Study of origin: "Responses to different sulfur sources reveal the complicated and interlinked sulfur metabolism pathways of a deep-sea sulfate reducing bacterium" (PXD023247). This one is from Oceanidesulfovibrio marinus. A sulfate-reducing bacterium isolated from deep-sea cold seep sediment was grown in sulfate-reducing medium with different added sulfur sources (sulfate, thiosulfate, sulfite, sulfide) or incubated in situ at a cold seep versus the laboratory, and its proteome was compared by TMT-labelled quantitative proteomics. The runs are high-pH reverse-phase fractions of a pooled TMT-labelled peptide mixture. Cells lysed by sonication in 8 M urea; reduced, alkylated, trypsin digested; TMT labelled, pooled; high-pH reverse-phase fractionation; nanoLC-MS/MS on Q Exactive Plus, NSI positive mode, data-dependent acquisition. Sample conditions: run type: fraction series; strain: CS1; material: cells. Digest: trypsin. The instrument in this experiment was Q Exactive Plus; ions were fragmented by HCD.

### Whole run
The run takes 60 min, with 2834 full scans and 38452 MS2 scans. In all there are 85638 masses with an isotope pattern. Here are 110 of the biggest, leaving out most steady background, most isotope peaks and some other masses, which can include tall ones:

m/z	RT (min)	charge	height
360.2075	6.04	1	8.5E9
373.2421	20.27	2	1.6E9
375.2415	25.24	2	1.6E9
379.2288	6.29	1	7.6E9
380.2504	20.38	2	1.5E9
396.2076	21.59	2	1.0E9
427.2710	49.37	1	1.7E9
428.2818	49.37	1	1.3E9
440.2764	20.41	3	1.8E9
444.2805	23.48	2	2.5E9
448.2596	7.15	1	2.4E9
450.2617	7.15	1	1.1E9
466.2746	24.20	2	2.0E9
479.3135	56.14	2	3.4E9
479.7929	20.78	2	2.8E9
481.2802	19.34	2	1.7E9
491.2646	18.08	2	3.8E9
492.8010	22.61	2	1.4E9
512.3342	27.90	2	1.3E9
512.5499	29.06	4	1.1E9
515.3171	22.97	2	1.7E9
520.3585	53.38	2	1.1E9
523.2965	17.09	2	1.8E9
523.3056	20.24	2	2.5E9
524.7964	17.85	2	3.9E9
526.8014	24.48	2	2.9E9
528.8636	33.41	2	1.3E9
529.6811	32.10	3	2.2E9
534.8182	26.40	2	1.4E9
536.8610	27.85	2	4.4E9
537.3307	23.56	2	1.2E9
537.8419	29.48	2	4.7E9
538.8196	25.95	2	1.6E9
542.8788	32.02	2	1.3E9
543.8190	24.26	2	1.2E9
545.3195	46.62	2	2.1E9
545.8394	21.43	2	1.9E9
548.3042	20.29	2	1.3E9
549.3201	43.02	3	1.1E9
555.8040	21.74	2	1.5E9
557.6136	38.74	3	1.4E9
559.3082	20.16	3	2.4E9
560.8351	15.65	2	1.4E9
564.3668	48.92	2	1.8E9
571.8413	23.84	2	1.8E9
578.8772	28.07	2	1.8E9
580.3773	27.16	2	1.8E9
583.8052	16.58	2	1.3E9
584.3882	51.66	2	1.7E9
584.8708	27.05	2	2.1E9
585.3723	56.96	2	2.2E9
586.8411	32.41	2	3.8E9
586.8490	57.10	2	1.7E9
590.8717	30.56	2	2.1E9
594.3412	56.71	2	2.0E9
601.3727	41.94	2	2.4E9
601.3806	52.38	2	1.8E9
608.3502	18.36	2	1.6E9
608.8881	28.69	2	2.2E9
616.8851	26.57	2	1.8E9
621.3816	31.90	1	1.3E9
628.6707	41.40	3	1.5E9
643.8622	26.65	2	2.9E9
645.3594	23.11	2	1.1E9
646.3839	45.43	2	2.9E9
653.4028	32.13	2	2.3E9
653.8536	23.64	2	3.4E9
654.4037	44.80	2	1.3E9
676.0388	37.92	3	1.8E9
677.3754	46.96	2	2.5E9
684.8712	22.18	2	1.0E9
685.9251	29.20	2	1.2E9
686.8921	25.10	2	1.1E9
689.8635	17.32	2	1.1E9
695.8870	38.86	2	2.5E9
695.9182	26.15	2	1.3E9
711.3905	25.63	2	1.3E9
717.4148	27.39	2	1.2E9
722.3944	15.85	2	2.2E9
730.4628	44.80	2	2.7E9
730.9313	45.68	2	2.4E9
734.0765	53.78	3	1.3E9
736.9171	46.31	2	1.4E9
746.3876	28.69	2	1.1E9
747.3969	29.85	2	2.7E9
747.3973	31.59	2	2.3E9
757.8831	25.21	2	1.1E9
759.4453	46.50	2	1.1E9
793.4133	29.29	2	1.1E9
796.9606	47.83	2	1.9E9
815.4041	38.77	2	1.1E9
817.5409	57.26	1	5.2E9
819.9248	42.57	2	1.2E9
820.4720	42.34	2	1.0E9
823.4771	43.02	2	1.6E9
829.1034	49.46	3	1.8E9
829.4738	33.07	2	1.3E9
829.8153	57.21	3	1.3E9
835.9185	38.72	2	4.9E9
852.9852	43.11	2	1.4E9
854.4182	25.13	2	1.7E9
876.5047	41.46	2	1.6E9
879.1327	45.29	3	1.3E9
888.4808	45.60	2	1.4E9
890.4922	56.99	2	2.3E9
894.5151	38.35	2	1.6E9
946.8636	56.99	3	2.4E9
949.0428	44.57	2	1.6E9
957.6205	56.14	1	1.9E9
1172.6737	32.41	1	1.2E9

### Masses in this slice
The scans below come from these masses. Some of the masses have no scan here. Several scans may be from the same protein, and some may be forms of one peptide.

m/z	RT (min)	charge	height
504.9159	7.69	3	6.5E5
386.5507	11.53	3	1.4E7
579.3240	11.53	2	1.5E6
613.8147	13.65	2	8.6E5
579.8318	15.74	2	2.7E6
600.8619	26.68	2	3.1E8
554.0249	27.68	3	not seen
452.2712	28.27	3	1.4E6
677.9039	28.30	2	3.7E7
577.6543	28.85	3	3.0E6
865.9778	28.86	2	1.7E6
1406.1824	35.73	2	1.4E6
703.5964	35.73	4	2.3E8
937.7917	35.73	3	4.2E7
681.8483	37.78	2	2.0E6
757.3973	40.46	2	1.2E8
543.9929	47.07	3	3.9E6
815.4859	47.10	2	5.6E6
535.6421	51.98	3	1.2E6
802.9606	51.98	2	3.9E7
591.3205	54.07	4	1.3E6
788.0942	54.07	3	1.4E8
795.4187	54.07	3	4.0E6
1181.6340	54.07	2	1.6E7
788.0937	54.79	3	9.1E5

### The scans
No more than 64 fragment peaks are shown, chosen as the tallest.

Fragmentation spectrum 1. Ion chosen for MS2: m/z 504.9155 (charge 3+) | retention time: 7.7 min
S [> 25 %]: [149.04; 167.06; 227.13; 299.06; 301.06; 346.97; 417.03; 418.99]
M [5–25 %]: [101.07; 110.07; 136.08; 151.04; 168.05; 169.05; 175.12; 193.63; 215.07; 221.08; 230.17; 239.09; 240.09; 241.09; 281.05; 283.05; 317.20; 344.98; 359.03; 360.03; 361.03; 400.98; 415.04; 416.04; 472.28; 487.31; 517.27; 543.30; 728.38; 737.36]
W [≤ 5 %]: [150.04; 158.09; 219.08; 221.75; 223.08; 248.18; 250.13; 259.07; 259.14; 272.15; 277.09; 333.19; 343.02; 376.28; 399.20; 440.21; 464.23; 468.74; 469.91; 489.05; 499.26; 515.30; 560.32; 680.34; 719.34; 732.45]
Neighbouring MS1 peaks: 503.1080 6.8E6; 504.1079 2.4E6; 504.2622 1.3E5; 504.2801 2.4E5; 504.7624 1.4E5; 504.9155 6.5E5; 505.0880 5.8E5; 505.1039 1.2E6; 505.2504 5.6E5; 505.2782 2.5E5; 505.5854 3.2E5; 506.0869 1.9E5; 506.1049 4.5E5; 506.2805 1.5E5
Labelled peaks:
175.12	y1+
317.20	b1+
560.32	b4+
158.09	y1-NH3+
230.17	tag ion
Proposed peptides:
- [TMT6plex]-STAATM[Oxidation]GALEC[Carbamidomethyl]R (probable)

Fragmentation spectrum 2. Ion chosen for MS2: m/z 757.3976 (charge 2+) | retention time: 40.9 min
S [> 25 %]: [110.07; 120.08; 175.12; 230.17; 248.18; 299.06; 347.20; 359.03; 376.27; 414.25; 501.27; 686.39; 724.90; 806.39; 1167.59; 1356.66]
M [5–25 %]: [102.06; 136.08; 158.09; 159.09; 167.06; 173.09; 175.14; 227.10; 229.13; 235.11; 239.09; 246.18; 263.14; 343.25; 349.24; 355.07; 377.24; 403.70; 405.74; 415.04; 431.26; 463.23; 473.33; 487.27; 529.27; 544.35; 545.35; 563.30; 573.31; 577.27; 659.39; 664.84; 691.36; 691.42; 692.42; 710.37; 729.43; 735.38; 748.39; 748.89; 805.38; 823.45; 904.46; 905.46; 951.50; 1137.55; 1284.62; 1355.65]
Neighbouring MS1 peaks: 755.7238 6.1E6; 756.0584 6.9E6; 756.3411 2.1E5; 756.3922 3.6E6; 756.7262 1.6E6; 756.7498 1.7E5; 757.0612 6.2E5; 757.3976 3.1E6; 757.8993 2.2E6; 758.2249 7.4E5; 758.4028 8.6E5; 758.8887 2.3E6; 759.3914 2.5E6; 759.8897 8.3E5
Labelled peaks:
175.12	y1+
347.20	y3+
1137.55	y10+
377.24	b1+
563.30	b3+
710.37	b4+
823.45	b5+
1167.59	b8+
158.09	y1-NH3+
229.13	y2-NH3+
349.24	a1+
748.39	precursor-H2O++
102.06	imm E
120.08	imm F
230.17	tag ion
748.89	precursor-H2O++ iso1
Proposed peptides:
- [TMT6plex]-FGEFLQTDTAR (secure)

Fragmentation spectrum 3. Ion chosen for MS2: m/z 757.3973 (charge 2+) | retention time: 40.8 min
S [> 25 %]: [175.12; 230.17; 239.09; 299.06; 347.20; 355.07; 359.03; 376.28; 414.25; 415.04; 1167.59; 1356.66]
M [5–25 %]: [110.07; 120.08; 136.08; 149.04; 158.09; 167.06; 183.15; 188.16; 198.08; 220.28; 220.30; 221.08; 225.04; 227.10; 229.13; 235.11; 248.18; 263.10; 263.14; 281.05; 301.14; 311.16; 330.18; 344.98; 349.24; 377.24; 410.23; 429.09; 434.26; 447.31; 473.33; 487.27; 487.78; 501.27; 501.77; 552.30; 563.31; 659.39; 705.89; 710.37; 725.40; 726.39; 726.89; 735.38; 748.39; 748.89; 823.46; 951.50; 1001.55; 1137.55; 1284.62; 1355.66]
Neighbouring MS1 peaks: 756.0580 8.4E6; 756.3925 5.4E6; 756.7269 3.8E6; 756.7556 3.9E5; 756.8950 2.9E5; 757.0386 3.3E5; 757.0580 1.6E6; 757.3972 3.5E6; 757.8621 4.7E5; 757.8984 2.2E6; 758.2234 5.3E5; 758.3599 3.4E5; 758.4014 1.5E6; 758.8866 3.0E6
The same precursor as scan 2 and at about the same time. Shared peaks include scan 2's b1+, b3+, b4+, b5+, b8+, y1+, y3+ and y10+.
Labelled peaks:
175.12	y1+
347.20	y3+
1137.55	y10+
377.24	b1+
434.26	b2+
563.31	b3+
710.37	b4+
823.46	b5+
951.50	b6+
1167.59	b8+
158.09	y1-NH3+
229.13	y2-NH3+
330.18	y3-NH3+
349.24	a1+
748.39	precursor-H2O++
120.08	imm F
230.17	tag ion
748.89	precursor-H2O++ iso1
Proposed peptides:
- [TMT6plex]-FGEFLQTDTAR (secure)

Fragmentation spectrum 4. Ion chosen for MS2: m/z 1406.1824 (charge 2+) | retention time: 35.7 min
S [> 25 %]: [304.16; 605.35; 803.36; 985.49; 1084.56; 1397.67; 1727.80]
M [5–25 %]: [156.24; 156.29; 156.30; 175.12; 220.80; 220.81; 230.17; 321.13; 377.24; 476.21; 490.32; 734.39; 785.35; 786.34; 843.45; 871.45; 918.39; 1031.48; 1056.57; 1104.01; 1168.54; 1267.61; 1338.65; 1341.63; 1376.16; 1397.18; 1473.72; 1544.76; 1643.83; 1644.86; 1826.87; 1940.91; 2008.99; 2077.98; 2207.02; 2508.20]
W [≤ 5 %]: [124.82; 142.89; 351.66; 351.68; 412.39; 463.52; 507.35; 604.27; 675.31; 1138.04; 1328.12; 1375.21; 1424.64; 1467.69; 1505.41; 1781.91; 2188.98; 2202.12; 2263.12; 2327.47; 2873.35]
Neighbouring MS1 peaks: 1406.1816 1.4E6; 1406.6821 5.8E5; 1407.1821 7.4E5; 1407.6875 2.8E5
Labelled peaks:
175.12	y1+
304.16	y2+
476.21	y4+
604.27	y5+
675.31	y6+
803.36	y7+
918.39	y8+
1031.48	y9+
1168.54	y10+
1267.61	y11+
1338.65	y12+
1467.69	y13+
1727.80	y15+
1826.87	y16+
1940.91	y17+
2077.98	y18+
2207.02	y19+
1104.01	y19++
377.24	b1+
490.32	b2+
605.35	b3+
734.39	b4+
871.45	b5+
985.49	b6+
1084.56	b7+
1473.72	b10+
1544.76	b11+
1643.83	b12+
2008.99	b15+
2508.20	b20+
785.35	y7-H2O+
786.34	y7-NH3+
2188.98	y19-H2O+
843.45	a5+
1056.57	a7+
1397.18	precursor-H2O++
1397.67	precursor-NH3++
230.17	tag ion
Proposed peptides:
- [TMT6plex]-FLDEHNVPYEAVHLDQAQGDER (secure)

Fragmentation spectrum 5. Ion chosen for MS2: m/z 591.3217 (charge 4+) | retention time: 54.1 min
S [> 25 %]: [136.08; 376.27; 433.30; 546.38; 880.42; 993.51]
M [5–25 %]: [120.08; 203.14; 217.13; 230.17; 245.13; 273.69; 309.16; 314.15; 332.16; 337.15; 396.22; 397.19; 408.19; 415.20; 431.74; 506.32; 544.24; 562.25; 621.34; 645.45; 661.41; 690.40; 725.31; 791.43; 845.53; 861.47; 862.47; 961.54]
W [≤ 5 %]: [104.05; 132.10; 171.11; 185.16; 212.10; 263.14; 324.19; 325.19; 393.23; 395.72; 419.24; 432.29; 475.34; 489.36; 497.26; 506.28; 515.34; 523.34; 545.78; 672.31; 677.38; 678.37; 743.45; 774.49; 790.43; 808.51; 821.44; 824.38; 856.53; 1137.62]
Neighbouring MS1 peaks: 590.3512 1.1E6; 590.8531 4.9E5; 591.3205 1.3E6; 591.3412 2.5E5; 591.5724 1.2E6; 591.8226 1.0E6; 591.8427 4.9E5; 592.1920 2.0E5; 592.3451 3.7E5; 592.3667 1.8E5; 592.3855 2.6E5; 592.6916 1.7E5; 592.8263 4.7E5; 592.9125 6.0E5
Labelled peaks:
376.27	y1+
433.30	y2+
546.38	y3+
273.69	y3++
645.45	y4+
808.51	y5+
393.23	b1+
506.32	b2+
621.34	b3+
678.37	b4+
880.42	b6+
993.51	b7+
790.43	y12-H2O++
171.11	internal IG
217.13	internal PF-CO
245.13	internal PF
263.14	internal YV
314.15	internal PFS-H2O
332.16	internal PFS
562.25	internal PFSTE
725.31	internal PFSTEY
120.08	imm F
136.08	imm Y
230.17	tag ion
Proposed peptides:
- [TMT6plex]-YLDGSDLPFSTEYVIGK[TMT6plex] (secure)

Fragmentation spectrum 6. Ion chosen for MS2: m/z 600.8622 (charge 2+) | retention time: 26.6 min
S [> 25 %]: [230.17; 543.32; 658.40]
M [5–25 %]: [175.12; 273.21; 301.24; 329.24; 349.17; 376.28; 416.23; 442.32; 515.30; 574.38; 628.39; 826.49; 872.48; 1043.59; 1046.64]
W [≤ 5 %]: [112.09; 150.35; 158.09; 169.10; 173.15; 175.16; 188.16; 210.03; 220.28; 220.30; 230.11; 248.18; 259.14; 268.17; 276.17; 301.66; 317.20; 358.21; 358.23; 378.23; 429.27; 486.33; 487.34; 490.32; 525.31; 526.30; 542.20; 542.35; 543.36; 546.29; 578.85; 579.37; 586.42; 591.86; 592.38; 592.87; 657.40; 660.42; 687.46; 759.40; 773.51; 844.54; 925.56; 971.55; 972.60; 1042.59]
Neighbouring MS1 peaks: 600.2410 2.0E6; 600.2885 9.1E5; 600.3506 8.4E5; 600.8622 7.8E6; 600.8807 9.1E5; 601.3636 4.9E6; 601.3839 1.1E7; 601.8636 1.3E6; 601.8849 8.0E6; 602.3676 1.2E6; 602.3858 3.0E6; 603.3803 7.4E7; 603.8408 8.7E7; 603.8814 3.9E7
Labelled peaks:
175.12	y1+
276.17	y2+
543.32	y5+
759.40	y7+
872.48	y8+
329.24	b1+
442.32	b2+
543.36	b3+
658.40	b4+
826.49	b6+
925.56	b7+
158.09	y1-NH3+
259.14	y2-NH3+
358.21	y3-NH3+
525.31	y5-H2O+
526.30	y5-NH3+
301.24	a1+
591.86	precursor-H2O++
169.10	internal PA
268.17	internal PAV
112.09	imm R-NH3
230.17	tag ion
Proposed peptides:
- [TMT6plex]-VLTDPAVTR (secure)
Probable co-eluting peptide: [TMT6plex]-QALGLNK[TMT6plex], charge 2, m/z 601.38; its peaks: y1+ 376.28, b2+ 429.27, y2+ 490.32, b3+ 542.35, y4+ 660.42, y5+ 773.51, y6+ 844.54

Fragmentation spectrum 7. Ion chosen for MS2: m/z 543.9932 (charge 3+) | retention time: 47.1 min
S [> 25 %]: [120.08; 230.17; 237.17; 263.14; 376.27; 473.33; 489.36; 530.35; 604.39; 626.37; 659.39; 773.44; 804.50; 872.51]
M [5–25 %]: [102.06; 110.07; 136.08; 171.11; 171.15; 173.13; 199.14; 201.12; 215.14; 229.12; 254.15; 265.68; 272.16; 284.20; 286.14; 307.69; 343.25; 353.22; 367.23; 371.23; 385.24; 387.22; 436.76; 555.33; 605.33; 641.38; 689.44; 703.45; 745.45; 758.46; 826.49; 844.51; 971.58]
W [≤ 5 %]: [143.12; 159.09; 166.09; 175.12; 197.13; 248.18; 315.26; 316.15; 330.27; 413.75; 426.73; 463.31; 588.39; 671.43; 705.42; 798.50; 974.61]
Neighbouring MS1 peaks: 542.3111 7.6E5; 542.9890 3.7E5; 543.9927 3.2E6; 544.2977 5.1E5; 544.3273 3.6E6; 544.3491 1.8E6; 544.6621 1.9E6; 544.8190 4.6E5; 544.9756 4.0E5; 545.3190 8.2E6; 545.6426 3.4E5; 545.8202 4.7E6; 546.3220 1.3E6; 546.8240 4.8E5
Labelled peaks:
376.27	y1+
473.33	y2+
237.17	y2++
530.35	y3+
265.68	y3++
659.39	y4+
758.46	y5+
343.25	b1+
555.33	b3+
626.37	b4+
773.44	b5+
872.51	b6+
971.58	b7+
641.38	y4-H2O+
315.26	a1+
745.45	a5+
844.51	a6+
171.15	internal VV-CO
199.14	internal VV
201.12	internal VE-CO
229.12	internal VE
286.14	internal VEG
102.06	imm E
120.08	imm F
230.17	tag ion
Proposed peptides:
- [TMT6plex]-LPDAFVVEGPK[TMT6plex] (secure)

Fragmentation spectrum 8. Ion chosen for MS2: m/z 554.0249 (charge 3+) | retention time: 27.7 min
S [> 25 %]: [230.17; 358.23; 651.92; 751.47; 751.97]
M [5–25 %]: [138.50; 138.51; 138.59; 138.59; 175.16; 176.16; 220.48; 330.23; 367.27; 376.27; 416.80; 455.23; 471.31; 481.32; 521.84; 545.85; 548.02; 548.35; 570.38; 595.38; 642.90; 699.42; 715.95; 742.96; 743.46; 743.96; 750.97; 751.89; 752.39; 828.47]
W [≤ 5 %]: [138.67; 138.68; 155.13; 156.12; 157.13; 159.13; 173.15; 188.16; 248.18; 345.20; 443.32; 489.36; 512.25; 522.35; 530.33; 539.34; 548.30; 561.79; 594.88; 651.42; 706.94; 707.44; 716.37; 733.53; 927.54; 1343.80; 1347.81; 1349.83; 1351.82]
Labelled peaks:
376.27	y1+
733.53	y2+
367.27	y2++
416.80	y3++
481.32	y4++
545.85	y5++
595.38	y6++
651.92	y7++
358.23	b1+
471.31	b2+
570.38	b3+
699.42	b4+
828.47	b5+
927.54	b6+
642.90	b7++
330.23	a1+
443.32	a2+
548.02	precursor-H2O+++
548.35	precursor-NH3+++
230.17	tag ion
Proposed peptides:
- [TMT6plex]-QLVEEVK[TMT6plex]K[TMT6plex] (secure)

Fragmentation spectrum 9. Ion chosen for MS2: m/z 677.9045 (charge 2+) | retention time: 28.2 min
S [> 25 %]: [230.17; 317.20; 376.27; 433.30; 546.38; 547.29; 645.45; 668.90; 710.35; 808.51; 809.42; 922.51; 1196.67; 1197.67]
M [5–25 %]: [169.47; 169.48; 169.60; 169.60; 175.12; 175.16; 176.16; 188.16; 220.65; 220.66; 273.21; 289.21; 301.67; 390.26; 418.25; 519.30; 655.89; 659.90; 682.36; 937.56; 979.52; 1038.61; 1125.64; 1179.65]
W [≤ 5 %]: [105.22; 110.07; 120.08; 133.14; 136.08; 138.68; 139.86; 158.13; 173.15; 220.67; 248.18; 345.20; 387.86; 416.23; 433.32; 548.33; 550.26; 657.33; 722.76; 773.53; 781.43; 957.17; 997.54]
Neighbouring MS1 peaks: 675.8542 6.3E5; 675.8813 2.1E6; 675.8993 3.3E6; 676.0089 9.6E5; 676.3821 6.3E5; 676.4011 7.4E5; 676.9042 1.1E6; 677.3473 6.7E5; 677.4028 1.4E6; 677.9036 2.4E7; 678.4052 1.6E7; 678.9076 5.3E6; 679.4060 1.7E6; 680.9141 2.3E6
Relative to scan 5, this peptide measures about 1007.46 Da lighter. The peaks in common include that scan's y1+, y2+, y3+, y4+ and y5+.
Labelled peaks:
376.27	y1+
433.30	y2+
546.38	y3+
645.45	y4+
808.51	y5+
937.56	y6+
1038.61	y7+
317.20	b1+
418.25	b2+
547.29	b3+
710.35	b4+
809.42	b5+
922.51	b6+
979.52	b7+
289.21	a1+
390.26	a2+
519.30	a3+
682.36	a4+
781.43	a5+
668.90	precursor-H2O++
136.08	imm Y
230.17	tag ion
Proposed peptides:
- [TMT6plex]-STEYVIGK[TMT6plex] (secure)

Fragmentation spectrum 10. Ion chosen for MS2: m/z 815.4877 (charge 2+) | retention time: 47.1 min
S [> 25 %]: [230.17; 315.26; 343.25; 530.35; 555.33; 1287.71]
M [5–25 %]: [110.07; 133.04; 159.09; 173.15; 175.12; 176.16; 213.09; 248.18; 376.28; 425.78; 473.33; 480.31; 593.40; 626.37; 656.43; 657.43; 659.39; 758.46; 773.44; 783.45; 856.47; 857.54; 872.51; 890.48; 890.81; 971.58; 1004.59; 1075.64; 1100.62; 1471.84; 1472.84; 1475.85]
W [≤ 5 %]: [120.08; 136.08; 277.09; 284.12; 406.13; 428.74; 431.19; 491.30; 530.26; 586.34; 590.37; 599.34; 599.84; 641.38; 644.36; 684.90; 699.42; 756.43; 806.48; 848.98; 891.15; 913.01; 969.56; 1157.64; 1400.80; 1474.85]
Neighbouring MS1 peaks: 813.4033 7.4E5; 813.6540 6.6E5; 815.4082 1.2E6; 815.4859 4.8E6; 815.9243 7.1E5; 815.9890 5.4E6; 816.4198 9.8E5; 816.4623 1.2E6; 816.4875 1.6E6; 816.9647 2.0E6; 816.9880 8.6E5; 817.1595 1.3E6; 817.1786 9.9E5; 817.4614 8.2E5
The same neutral mass as scan 7, at another charge and at about the same time. Recurring here: scan 7's b5+, b6+, b7+, y1+, y2+, y3+, y4+ and y5+.
Labelled peaks:
376.28	y1+
473.33	y2+
530.35	y3+
659.39	y4+
758.46	y5+
1004.59	y7+
1075.64	y8+
1287.71	y10+
644.36	y10++
343.25	b1+
555.33	b3+
626.37	b4+
773.44	b5+
872.51	b6+
971.58	b7+
1100.62	b8+
1157.64	b9+
641.38	y4-H2O+
315.26	a1+
806.48	precursor-H2O++
213.09	internal PD
284.12	internal PDA
431.19	internal PDAF
530.26	internal PDAFV
120.08	imm F
230.17	tag ion
Proposed peptides:
- [TMT6plex]-LPDAFVVEGPK[TMT6plex] (secure)

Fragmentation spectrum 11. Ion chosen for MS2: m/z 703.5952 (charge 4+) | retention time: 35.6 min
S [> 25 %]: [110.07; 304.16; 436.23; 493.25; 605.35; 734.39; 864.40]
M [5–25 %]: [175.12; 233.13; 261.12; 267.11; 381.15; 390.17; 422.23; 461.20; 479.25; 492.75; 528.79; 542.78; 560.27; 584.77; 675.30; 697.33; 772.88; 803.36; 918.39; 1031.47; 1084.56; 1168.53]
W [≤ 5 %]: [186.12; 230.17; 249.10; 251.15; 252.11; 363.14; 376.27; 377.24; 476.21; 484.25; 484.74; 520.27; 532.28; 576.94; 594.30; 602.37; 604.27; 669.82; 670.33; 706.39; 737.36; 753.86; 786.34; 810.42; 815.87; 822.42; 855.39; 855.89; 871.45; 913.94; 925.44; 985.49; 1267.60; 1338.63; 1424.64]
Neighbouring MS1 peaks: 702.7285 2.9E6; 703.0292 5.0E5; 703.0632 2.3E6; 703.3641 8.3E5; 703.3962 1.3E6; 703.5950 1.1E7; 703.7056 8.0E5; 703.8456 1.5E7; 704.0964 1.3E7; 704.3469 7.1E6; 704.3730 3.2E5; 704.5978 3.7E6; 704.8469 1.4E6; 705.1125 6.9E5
Same neutral mass as scan 4, at another charge and at about the same time. Shared peaks include scan 4's y5+, y6+, y7+, y8+, y9+, y10+, y11+ and y12+.
Labelled peaks:
175.12	y1+
304.16	y2+
476.21	y4+
604.27	y5+
675.30	y6+
803.36	y7+
918.39	y8+
1031.47	y9+
1168.53	y10+
584.77	y10++
1267.60	y11+
1338.63	y12+
669.82	y12++
815.87	y14++
864.40	y15++
913.94	y16++
377.24	b1+
605.35	b3+
734.39	b4+
871.45	b5+
436.23	b5++
985.49	b6+
493.25	b6++
1084.56	b7+
542.78	b7++
737.36	b10++
772.88	b11++
822.42	b12++
594.30	b13+++
670.33	b15+++
786.34	y7-NH3+
855.39	y15-H2O++
855.89	y15-NH3++
484.25	b6-H2O++
484.74	b6-NH3++
706.39	a4+
233.13	internal PY-CO
249.10	internal EH-H2O
251.15	internal HL
252.11	internal HN
261.12	internal PY
267.11	internal EH
363.14	internal EHN-H2O
381.15	internal EHN
390.17	internal PYE
461.20	internal PYEA
560.27	internal PYEAV
697.33	internal PYEAVH
110.07	imm H
230.17	tag ion
Proposed peptides:
- [TMT6plex]-FLDEHNVPYEAVHLDQAQGDER (secure)

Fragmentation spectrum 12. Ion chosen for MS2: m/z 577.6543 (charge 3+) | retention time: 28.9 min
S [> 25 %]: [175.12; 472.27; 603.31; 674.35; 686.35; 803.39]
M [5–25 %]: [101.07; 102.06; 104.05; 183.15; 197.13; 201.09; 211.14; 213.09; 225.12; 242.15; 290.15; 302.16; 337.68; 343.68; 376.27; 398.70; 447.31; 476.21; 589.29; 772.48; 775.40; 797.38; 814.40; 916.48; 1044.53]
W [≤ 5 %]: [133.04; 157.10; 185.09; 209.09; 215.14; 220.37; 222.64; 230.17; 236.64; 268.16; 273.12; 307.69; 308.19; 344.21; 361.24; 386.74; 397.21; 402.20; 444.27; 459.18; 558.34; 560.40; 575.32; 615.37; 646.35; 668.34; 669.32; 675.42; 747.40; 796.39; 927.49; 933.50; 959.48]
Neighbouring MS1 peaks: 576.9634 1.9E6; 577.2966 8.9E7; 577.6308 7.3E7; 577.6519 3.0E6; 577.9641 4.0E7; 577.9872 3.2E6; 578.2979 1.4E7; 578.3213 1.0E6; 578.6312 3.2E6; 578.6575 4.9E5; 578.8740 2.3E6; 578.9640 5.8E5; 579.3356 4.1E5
Labelled peaks:
376.27	y1+
447.31	y2+
560.40	y3+
675.42	y4+
772.48	y5+
386.74	y5++
558.34	b3+
615.37	b4+
775.40	b5+
959.48	b7+
747.40	a5+
133.04	imm C(cam)
230.17	tag ion
Proposed peptides:
- [TMT6plex]-TLNGC[Carbamidomethyl]PSPDIAK[TMT6plex] (probable)
Probable co-eluting peptide: [TMT6plex]-NQMAELQPIGEDR, charge 3, m/z 577.30; its peaks: y1+ 175.12, y2+ 290.15, b2+ 472.27, y4+ 476.21, y5+ 589.29, b3+ 603.31, b4+ 674.35, y6+ 686.35, b5+ 803.39, y7+ 814.40, b6+ 916.48, y8+ 927.49, b7+ 1044.53

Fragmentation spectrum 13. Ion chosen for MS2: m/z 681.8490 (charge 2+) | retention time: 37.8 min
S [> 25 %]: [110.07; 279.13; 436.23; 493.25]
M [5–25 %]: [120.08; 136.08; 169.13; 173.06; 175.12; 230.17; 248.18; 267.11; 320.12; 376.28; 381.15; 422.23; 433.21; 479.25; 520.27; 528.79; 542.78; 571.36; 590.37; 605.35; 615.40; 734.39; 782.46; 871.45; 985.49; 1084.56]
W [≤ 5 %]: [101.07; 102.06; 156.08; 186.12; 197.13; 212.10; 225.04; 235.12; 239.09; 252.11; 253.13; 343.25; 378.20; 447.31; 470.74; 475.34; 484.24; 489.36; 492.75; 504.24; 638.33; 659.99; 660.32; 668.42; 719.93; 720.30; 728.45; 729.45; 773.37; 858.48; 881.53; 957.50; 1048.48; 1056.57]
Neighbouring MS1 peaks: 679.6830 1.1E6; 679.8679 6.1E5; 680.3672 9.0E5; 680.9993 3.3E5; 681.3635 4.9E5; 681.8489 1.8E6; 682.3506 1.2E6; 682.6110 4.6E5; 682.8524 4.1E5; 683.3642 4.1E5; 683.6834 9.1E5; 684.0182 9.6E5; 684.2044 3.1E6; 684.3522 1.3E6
Relative to scan 4, the neutral mass is about 1448.67 Da lighter. Shared peaks include that scan's b3+, b4+, b5+, b6+ and b7+. Moved by the same mass: that scan's y15+ to 279.13 (y2+ here), y16+ to 378.20 (y3+ here).
Labelled peaks:
279.13	y2+
378.20	y3+
605.35	b3+
734.39	b4+
871.45	b5+
436.23	b5++
985.49	b6+
493.25	b6++
1084.56	b7+
542.78	b7++
484.24	b6-H2O++
957.50	a6+
1056.57	a7+
169.13	internal VP-CO
197.13	internal VP
252.11	internal HN
267.11	internal EH
381.15	internal EHN
102.06	imm E
110.07	imm H
120.08	imm F
136.08	imm Y
230.17	tag ion
Proposed peptides:
- [TMT6plex]-FLDEHNVPY (probable)

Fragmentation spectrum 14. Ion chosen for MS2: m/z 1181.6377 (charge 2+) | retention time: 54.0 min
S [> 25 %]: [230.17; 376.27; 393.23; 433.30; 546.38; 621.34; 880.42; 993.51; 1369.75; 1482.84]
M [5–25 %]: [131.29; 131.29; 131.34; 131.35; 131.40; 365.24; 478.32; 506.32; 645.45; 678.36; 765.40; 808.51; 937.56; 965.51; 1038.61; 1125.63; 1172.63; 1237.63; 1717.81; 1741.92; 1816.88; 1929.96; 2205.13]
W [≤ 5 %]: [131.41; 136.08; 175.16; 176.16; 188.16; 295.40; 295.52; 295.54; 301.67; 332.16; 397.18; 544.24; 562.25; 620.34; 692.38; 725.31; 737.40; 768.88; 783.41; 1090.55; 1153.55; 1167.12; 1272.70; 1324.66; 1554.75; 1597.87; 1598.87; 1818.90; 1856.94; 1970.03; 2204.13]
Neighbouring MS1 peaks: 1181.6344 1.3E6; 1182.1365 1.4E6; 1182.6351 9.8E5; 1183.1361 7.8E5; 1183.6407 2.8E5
The same neutral mass as scan 5, at another charge and at about the same time. The peaks in common include scan 5's b4+, b6+, b7+, y1+, y2+, y3+, y4+ and y5+.
Labelled peaks:
376.27	y1+
433.30	y2+
546.38	y3+
645.45	y4+
808.51	y5+
937.56	y6+
1038.61	y7+
1125.63	y8+
1272.70	y9+
1369.75	y10+
1482.84	y11+
1597.87	y12+
1741.92	y14+
1856.94	y15+
1970.03	y16+
393.23	b1+
506.32	b2+
621.34	b3+
678.36	b4+
765.40	b5+
880.42	b6+
993.51	b7+
1090.55	b8+
1237.63	b9+
1324.66	b10+
1554.75	b12+
1717.81	b13+
1816.88	b14+
1929.96	b15+
365.24	a1+
478.32	a2+
737.40	a5+
965.51	a7+
1172.63	precursor-H2O++
332.16	internal PFS
562.25	internal PFSTE
725.31	internal PFSTEY
136.08	imm Y
230.17	tag ion
1598.87	y12+ iso1
Proposed peptides:
- [TMT6plex]-YLDGSDLPFSTEYVIGK[TMT6plex] (secure)

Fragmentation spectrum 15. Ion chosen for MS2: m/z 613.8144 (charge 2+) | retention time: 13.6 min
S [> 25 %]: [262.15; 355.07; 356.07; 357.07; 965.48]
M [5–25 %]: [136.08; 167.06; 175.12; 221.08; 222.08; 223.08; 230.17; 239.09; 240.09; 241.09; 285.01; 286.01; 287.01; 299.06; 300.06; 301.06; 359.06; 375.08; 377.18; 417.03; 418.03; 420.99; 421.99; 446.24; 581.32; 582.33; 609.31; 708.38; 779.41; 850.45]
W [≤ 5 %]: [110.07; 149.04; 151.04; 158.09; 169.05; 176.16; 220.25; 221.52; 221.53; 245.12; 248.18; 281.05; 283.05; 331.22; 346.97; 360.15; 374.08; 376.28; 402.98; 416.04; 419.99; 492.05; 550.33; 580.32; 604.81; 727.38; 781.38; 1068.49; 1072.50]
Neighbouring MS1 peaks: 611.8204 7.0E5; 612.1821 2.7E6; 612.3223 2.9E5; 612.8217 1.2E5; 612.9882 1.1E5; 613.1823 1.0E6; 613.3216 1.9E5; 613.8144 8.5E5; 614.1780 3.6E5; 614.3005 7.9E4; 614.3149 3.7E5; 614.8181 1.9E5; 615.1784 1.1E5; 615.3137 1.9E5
Labelled peaks:
175.12	y1+
262.15	y2+
377.18	y3+
781.38	y7+
331.22	b1+
446.24	b2+
609.31	b3+
708.38	b4+
779.41	b5+
850.45	b6+
965.48	b7+
158.09	y1-NH3+
245.12	y2-NH3+
360.15	y3-NH3+
581.32	a3+
604.81	precursor-H2O++
136.08	imm Y
230.17	tag ion
Proposed peptides:
- [TMT6plex]-TDYVAAN[Deamidated]SR (secure)

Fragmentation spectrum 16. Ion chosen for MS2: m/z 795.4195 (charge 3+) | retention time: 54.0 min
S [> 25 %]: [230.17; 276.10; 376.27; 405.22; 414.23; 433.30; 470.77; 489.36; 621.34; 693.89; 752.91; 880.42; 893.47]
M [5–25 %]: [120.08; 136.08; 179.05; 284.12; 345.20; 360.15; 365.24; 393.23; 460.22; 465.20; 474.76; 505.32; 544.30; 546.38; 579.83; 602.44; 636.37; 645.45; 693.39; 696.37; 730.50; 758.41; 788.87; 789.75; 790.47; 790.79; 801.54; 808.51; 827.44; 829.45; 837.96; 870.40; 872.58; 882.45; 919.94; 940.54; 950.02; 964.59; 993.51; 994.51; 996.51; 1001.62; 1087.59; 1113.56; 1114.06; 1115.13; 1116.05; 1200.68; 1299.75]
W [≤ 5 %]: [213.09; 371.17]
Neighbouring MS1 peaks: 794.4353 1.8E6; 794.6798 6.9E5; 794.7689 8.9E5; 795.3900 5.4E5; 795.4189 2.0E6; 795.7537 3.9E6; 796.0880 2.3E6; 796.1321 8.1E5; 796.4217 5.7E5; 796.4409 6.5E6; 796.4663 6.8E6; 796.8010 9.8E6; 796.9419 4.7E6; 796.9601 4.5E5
Compared with scan 14, this peptide measures about 21.98 Da heavier. Recurring here: that scan's b3+, b6+, b7+, y1+, y2+, y3+, y4+ and y5+.
Labelled peaks:
376.27	y1+
433.30	y2+
546.38	y3+
645.45	y4+
808.51	y5+
696.37	y10++
752.91	y11++
882.45	y14++
996.51	y16++
393.23	b1+
621.34	b3+
880.42	b6+
993.51	b7+
365.24	a1+
789.75	precursor-NH3+++
120.08	imm F
136.08	imm Y
230.17	tag ion
Proposed peptides:
- [TMT6plex]-YLDGSDLPFSTEYVIGK[TMT6plex] and a sodium ion in place of a proton (+21.982 Da), position not fixed by the fragments (probable)

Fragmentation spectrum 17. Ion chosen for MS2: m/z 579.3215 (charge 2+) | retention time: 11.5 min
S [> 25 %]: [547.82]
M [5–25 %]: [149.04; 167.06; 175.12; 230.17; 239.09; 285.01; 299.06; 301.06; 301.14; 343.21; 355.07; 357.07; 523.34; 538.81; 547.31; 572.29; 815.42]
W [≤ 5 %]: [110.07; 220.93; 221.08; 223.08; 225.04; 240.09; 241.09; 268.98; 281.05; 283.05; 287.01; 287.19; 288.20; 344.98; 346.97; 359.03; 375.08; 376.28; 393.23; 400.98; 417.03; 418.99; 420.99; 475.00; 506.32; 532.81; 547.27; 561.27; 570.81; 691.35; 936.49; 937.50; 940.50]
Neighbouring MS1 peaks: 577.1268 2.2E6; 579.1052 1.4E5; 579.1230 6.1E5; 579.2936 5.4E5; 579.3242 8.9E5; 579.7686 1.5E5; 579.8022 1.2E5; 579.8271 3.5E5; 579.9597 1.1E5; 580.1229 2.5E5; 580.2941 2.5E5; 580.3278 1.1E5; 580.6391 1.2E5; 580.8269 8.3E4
Labelled peaks:
175.12	y1+
343.21	y3+
393.23	b1+
506.32	b2+
815.42	b5+
570.81	precursor-NH3++
110.07	imm H
230.17	tag ion
Proposed peptides:
- [TMT6plex]-YLHGDPAR (probable)

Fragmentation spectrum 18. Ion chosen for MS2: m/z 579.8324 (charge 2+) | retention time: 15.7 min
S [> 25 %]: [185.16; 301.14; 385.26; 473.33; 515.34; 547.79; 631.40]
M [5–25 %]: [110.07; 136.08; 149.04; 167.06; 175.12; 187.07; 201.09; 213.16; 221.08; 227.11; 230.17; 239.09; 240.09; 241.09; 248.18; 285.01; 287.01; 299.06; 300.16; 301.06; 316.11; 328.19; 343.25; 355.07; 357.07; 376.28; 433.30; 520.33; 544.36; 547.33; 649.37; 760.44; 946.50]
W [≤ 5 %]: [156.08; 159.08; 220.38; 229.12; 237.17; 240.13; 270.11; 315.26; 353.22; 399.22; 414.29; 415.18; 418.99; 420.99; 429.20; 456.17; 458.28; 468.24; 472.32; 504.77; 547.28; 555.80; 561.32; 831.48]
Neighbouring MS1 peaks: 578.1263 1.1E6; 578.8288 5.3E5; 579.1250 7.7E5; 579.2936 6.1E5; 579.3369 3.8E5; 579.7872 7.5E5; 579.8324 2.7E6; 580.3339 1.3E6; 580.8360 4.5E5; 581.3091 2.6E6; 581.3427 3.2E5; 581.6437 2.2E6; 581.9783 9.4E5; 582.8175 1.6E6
Labelled peaks:
376.28	y1+
473.33	y2+
544.36	y3+
631.40	y4+
760.44	y5+
831.48	y6+
946.50	y7+
213.16	b2+
328.19	b3+
399.22	b4+
185.16	a2+
300.16	internal LDA
316.11	internal DAE
429.20	internal LDAE
230.17	tag ion
Proposed peptides:
- VLDAESAPK[TMT6plex] (secure)

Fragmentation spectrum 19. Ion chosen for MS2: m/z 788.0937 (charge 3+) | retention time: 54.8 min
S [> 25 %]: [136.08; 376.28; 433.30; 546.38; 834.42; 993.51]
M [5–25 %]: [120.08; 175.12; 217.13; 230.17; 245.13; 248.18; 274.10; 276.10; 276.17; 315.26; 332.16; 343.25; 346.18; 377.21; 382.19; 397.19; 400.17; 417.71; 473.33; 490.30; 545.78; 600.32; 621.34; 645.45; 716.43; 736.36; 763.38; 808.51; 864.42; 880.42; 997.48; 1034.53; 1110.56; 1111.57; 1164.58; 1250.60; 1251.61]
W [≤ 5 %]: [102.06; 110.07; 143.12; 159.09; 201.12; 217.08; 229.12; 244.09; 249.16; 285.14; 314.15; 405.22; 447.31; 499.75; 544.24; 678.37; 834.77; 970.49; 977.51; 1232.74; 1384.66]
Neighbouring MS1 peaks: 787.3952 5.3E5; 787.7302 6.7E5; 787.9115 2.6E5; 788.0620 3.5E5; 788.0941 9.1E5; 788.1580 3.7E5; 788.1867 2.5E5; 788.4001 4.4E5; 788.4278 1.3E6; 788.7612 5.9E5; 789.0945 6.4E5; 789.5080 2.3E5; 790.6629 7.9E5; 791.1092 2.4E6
Same neutral mass as scan 14, in a different charge state. Shared peaks include that scan's b4+, b6+, b7+, y1+, y2+, y3+, y4+ and y5+.
Labelled peaks:
376.28	y1+
433.30	y2+
546.38	y3+
645.45	y4+
808.51	y5+
621.34	b3+
678.37	b4+
880.42	b6+
993.51	b7+
201.12	internal LD-CO
217.13	internal PF-CO
229.12	internal LD
245.13	internal PF
314.15	internal PFS-H2O
332.16	internal PFS
102.06	imm E
120.08	imm F
136.08	imm Y
230.17	tag ion
Proposed peptides:
- [TMT6plex]-YLDGSDLPFSTEYVIGK[TMT6plex] (secure)

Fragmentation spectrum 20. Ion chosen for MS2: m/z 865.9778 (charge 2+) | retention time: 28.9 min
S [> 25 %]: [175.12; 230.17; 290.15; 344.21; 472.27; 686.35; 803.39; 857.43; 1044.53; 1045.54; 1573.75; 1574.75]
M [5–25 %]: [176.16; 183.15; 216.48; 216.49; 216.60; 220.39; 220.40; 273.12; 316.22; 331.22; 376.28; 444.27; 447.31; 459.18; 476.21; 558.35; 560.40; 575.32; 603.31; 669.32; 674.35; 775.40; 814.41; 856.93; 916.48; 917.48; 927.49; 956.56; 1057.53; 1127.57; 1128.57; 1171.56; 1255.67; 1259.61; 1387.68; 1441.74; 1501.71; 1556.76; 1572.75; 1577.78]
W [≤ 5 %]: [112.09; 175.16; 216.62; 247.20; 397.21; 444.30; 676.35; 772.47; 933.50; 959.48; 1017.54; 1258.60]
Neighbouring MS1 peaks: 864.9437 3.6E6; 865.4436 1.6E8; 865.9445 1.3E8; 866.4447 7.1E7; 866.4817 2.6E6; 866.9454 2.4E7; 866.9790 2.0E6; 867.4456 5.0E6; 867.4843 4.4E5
The same neutral mass as scan 12, in a different charge state and at about the same time. The peaks in common include that scan's b3+, b5+, b7+, y1+, y2+, y3+ and y5+.
Labelled peaks:
376.28	y1+
447.31	y2+
560.40	y3+
772.47	y5+
956.56	y7+
331.22	b1+
444.30	b2+
558.35	b3+
775.40	b5+
959.48	b7+
1171.56	b9+
230.17	tag ion
Proposed peptides:
- [TMT6plex]-TLNGC[Carbamidomethyl]PSPDIAK[TMT6plex] (probable)
Probable co-eluting peptide: [TMT6plex]-NQMAELQPIGEDR, charge 2, m/z 865.44; its peaks: y1+ 175.12, y2+ 290.15, b2+ 472.27, y4+ 476.21, b3+ 603.31, b4+ 674.35, y6+ 686.35, b5+ 803.39, y7+ 814.41, b6+ 916.48, y8+ 927.49, b7+ 1044.53, y10+ 1127.57, y11+ 1258.60

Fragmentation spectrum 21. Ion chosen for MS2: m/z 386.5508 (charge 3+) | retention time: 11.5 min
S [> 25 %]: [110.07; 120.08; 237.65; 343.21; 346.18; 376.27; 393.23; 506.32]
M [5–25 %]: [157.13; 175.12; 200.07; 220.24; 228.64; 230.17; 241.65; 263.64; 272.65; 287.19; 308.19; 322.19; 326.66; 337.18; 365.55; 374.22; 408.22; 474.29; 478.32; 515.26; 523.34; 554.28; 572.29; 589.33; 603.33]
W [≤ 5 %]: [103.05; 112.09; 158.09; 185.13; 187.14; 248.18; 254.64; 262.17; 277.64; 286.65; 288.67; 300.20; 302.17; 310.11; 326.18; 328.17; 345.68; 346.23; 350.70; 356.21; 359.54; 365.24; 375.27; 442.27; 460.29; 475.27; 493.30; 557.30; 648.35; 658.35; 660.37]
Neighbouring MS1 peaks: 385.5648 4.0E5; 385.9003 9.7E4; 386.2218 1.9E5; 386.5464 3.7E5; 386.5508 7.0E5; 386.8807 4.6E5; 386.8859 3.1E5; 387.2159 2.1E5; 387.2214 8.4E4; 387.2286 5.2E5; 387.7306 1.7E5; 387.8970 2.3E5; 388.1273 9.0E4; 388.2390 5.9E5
The same neutral mass as scan 17, at another charge and at about the same time. Shared peaks include scan 17's b1+, b2+, y1+ and y3+.
Labelled peaks:
175.12	y1+
343.21	y3+
515.26	y5+
326.66	y6++
393.23	b1+
506.32	b2+
322.19	b3++
350.70	b4++
408.22	b5++
158.09	y1-NH3+
326.18	y3-NH3+
365.24	a1+
478.32	a2+
310.11	internal HGD
110.07	imm H
112.09	imm R-NH3
230.17	tag ion
Proposed peptides:
- [TMT6plex]-YLHGDPAR (probable)

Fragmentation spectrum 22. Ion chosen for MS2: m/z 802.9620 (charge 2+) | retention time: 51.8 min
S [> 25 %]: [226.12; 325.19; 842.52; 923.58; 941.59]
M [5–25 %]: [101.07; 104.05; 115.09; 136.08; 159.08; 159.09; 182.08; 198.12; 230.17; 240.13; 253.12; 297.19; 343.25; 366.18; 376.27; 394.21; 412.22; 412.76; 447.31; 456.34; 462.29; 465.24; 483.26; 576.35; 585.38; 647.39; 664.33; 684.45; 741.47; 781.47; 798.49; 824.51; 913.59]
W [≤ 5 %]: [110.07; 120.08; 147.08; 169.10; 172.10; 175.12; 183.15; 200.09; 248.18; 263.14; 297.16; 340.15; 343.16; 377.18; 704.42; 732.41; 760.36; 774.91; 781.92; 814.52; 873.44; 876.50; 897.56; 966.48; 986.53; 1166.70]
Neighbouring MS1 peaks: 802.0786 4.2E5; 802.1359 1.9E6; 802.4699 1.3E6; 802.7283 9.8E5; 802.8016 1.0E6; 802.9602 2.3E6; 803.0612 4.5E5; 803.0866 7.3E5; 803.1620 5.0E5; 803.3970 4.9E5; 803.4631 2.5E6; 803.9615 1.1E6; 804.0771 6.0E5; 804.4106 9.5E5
Labelled peaks:
182.08	y1+
253.12	y2+
340.15	y3+
664.33	y6+
343.25	b1+
456.34	b2+
585.38	b3+
684.45	b4+
741.47	b5+
842.52	b6+
941.59	b7+
1166.70	b9+
824.51	b6-H2O+
923.58	b7-H2O+
814.52	a6+
913.59	a7+
325.19	internal VPQ
412.22	internal PQVS
483.26	internal PQVSA
101.07	imm Q
136.08	imm Y
230.17	tag ion
Proposed peptides:
- [TMT6plex]-LIEVGTVPQVSAY (secure)

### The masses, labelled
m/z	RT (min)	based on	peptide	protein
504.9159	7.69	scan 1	[TMT6plex]-STAATM[Oxidation]GALEC[Carbamidomethyl]R	histidine kinase (A0ABX6NMK0)
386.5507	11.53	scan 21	[TMT6plex]-YLHGDPAR	histidine kinase (A0ABX6NMK0)
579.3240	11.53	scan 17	[TMT6plex]-YLHGDPAR	histidine kinase (A0ABX6NMK0)
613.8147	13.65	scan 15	[TMT6plex]-TDYVAAN[Deamidated]SR	Nitronate monooxygenase (A0ABX6NMT6)
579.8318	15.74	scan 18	VLDAESAPK[TMT6plex]	modA
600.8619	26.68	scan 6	[TMT6plex]-VLTDPAVTR	modA
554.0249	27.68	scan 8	[TMT6plex]-QLVEEVK[TMT6plex]K[TMT6plex]	Glutaredoxin family protein (A0A6P1ZF32)
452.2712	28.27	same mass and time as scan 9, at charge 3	[TMT6plex]-STEYVIGK[TMT6plex]	modA
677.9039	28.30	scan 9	[TMT6plex]-STEYVIGK[TMT6plex]	modA
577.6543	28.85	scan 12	[TMT6plex]-TLNGC[Carbamidomethyl]PSPDIAK[TMT6plex]	modA
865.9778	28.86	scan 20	[TMT6plex]-TLNGC[Carbamidomethyl]PSPDIAK[TMT6plex]	modA
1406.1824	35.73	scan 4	[TMT6plex]-FLDEHNVPYEAVHLDQAQGDER	Glutaredoxin family protein (A0A6P1ZF32)
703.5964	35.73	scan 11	[TMT6plex]-FLDEHNVPYEAVHLDQAQGDER	Glutaredoxin family protein (A0A6P1ZF32)
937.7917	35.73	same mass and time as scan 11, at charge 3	[TMT6plex]-FLDEHNVPYEAVHLDQAQGDER	Glutaredoxin family protein (A0A6P1ZF32)
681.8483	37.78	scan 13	[TMT6plex]-FLDEHNVPY	Glutaredoxin family protein (A0A6P1ZF32)
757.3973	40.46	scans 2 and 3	[TMT6plex]-FGEFLQTDTAR	modA
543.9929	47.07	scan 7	[TMT6plex]-LPDAFVVEGPK[TMT6plex]	Nitronate monooxygenase (A0ABX6NMT6)
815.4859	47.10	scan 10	[TMT6plex]-LPDAFVVEGPK[TMT6plex]	Nitronate monooxygenase (A0ABX6NMT6)
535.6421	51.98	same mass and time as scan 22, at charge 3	[TMT6plex]-LIEVGTVPQVSAY	modA
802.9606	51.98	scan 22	[TMT6plex]-LIEVGTVPQVSAY	modA
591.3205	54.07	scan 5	[TMT6plex]-YLDGSDLPFSTEYVIGK[TMT6plex]	modA
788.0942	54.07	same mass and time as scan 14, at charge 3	[TMT6plex]-YLDGSDLPFSTEYVIGK[TMT6plex]	modA
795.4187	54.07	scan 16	[TMT6plex]-YLDGSDLPFSTEYVIGK[TMT6plex] + a sodium ion in place of a proton (+21.982 Da) (site open)	modA
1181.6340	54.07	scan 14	[TMT6plex]-YLDGSDLPFSTEYVIGK[TMT6plex]	modA
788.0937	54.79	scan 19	[TMT6plex]-YLDGSDLPFSTEYVIGK[TMT6plex]	modA

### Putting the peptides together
- Scans 1, 17 and 21: 2 peptides of histidine kinase (E8L03_19240, A0ABX6NMK0). These scans cover residues 515-522 and 925-936 of its 980 residues.
- Scans 2, 3, 5, 6, 9, 12, 14, 16, 18, 19, 20 and 22: 7 peptides of Molybdate ABC transporter substrate-binding protein (modA, A0A6P1ZBT7). These scans cover residues 83-99, 120-137, 169-181, 224-235 and 237-247 of its 255 residues.
- Scans 4, 8, 11 and 13: 3 peptides of Glutaredoxin family protein (DQK91_14915, A0A6P1ZF32). These scans cover residues 29-50 and 52-59 of its 92 residues.
- Scans 7, 10 and 15: 2 peptides of Nitronate monooxygenase (E8L03_19820, A0ABX6NMT6). These scans cover residues 58-66 and 155-165 of its 375 residues.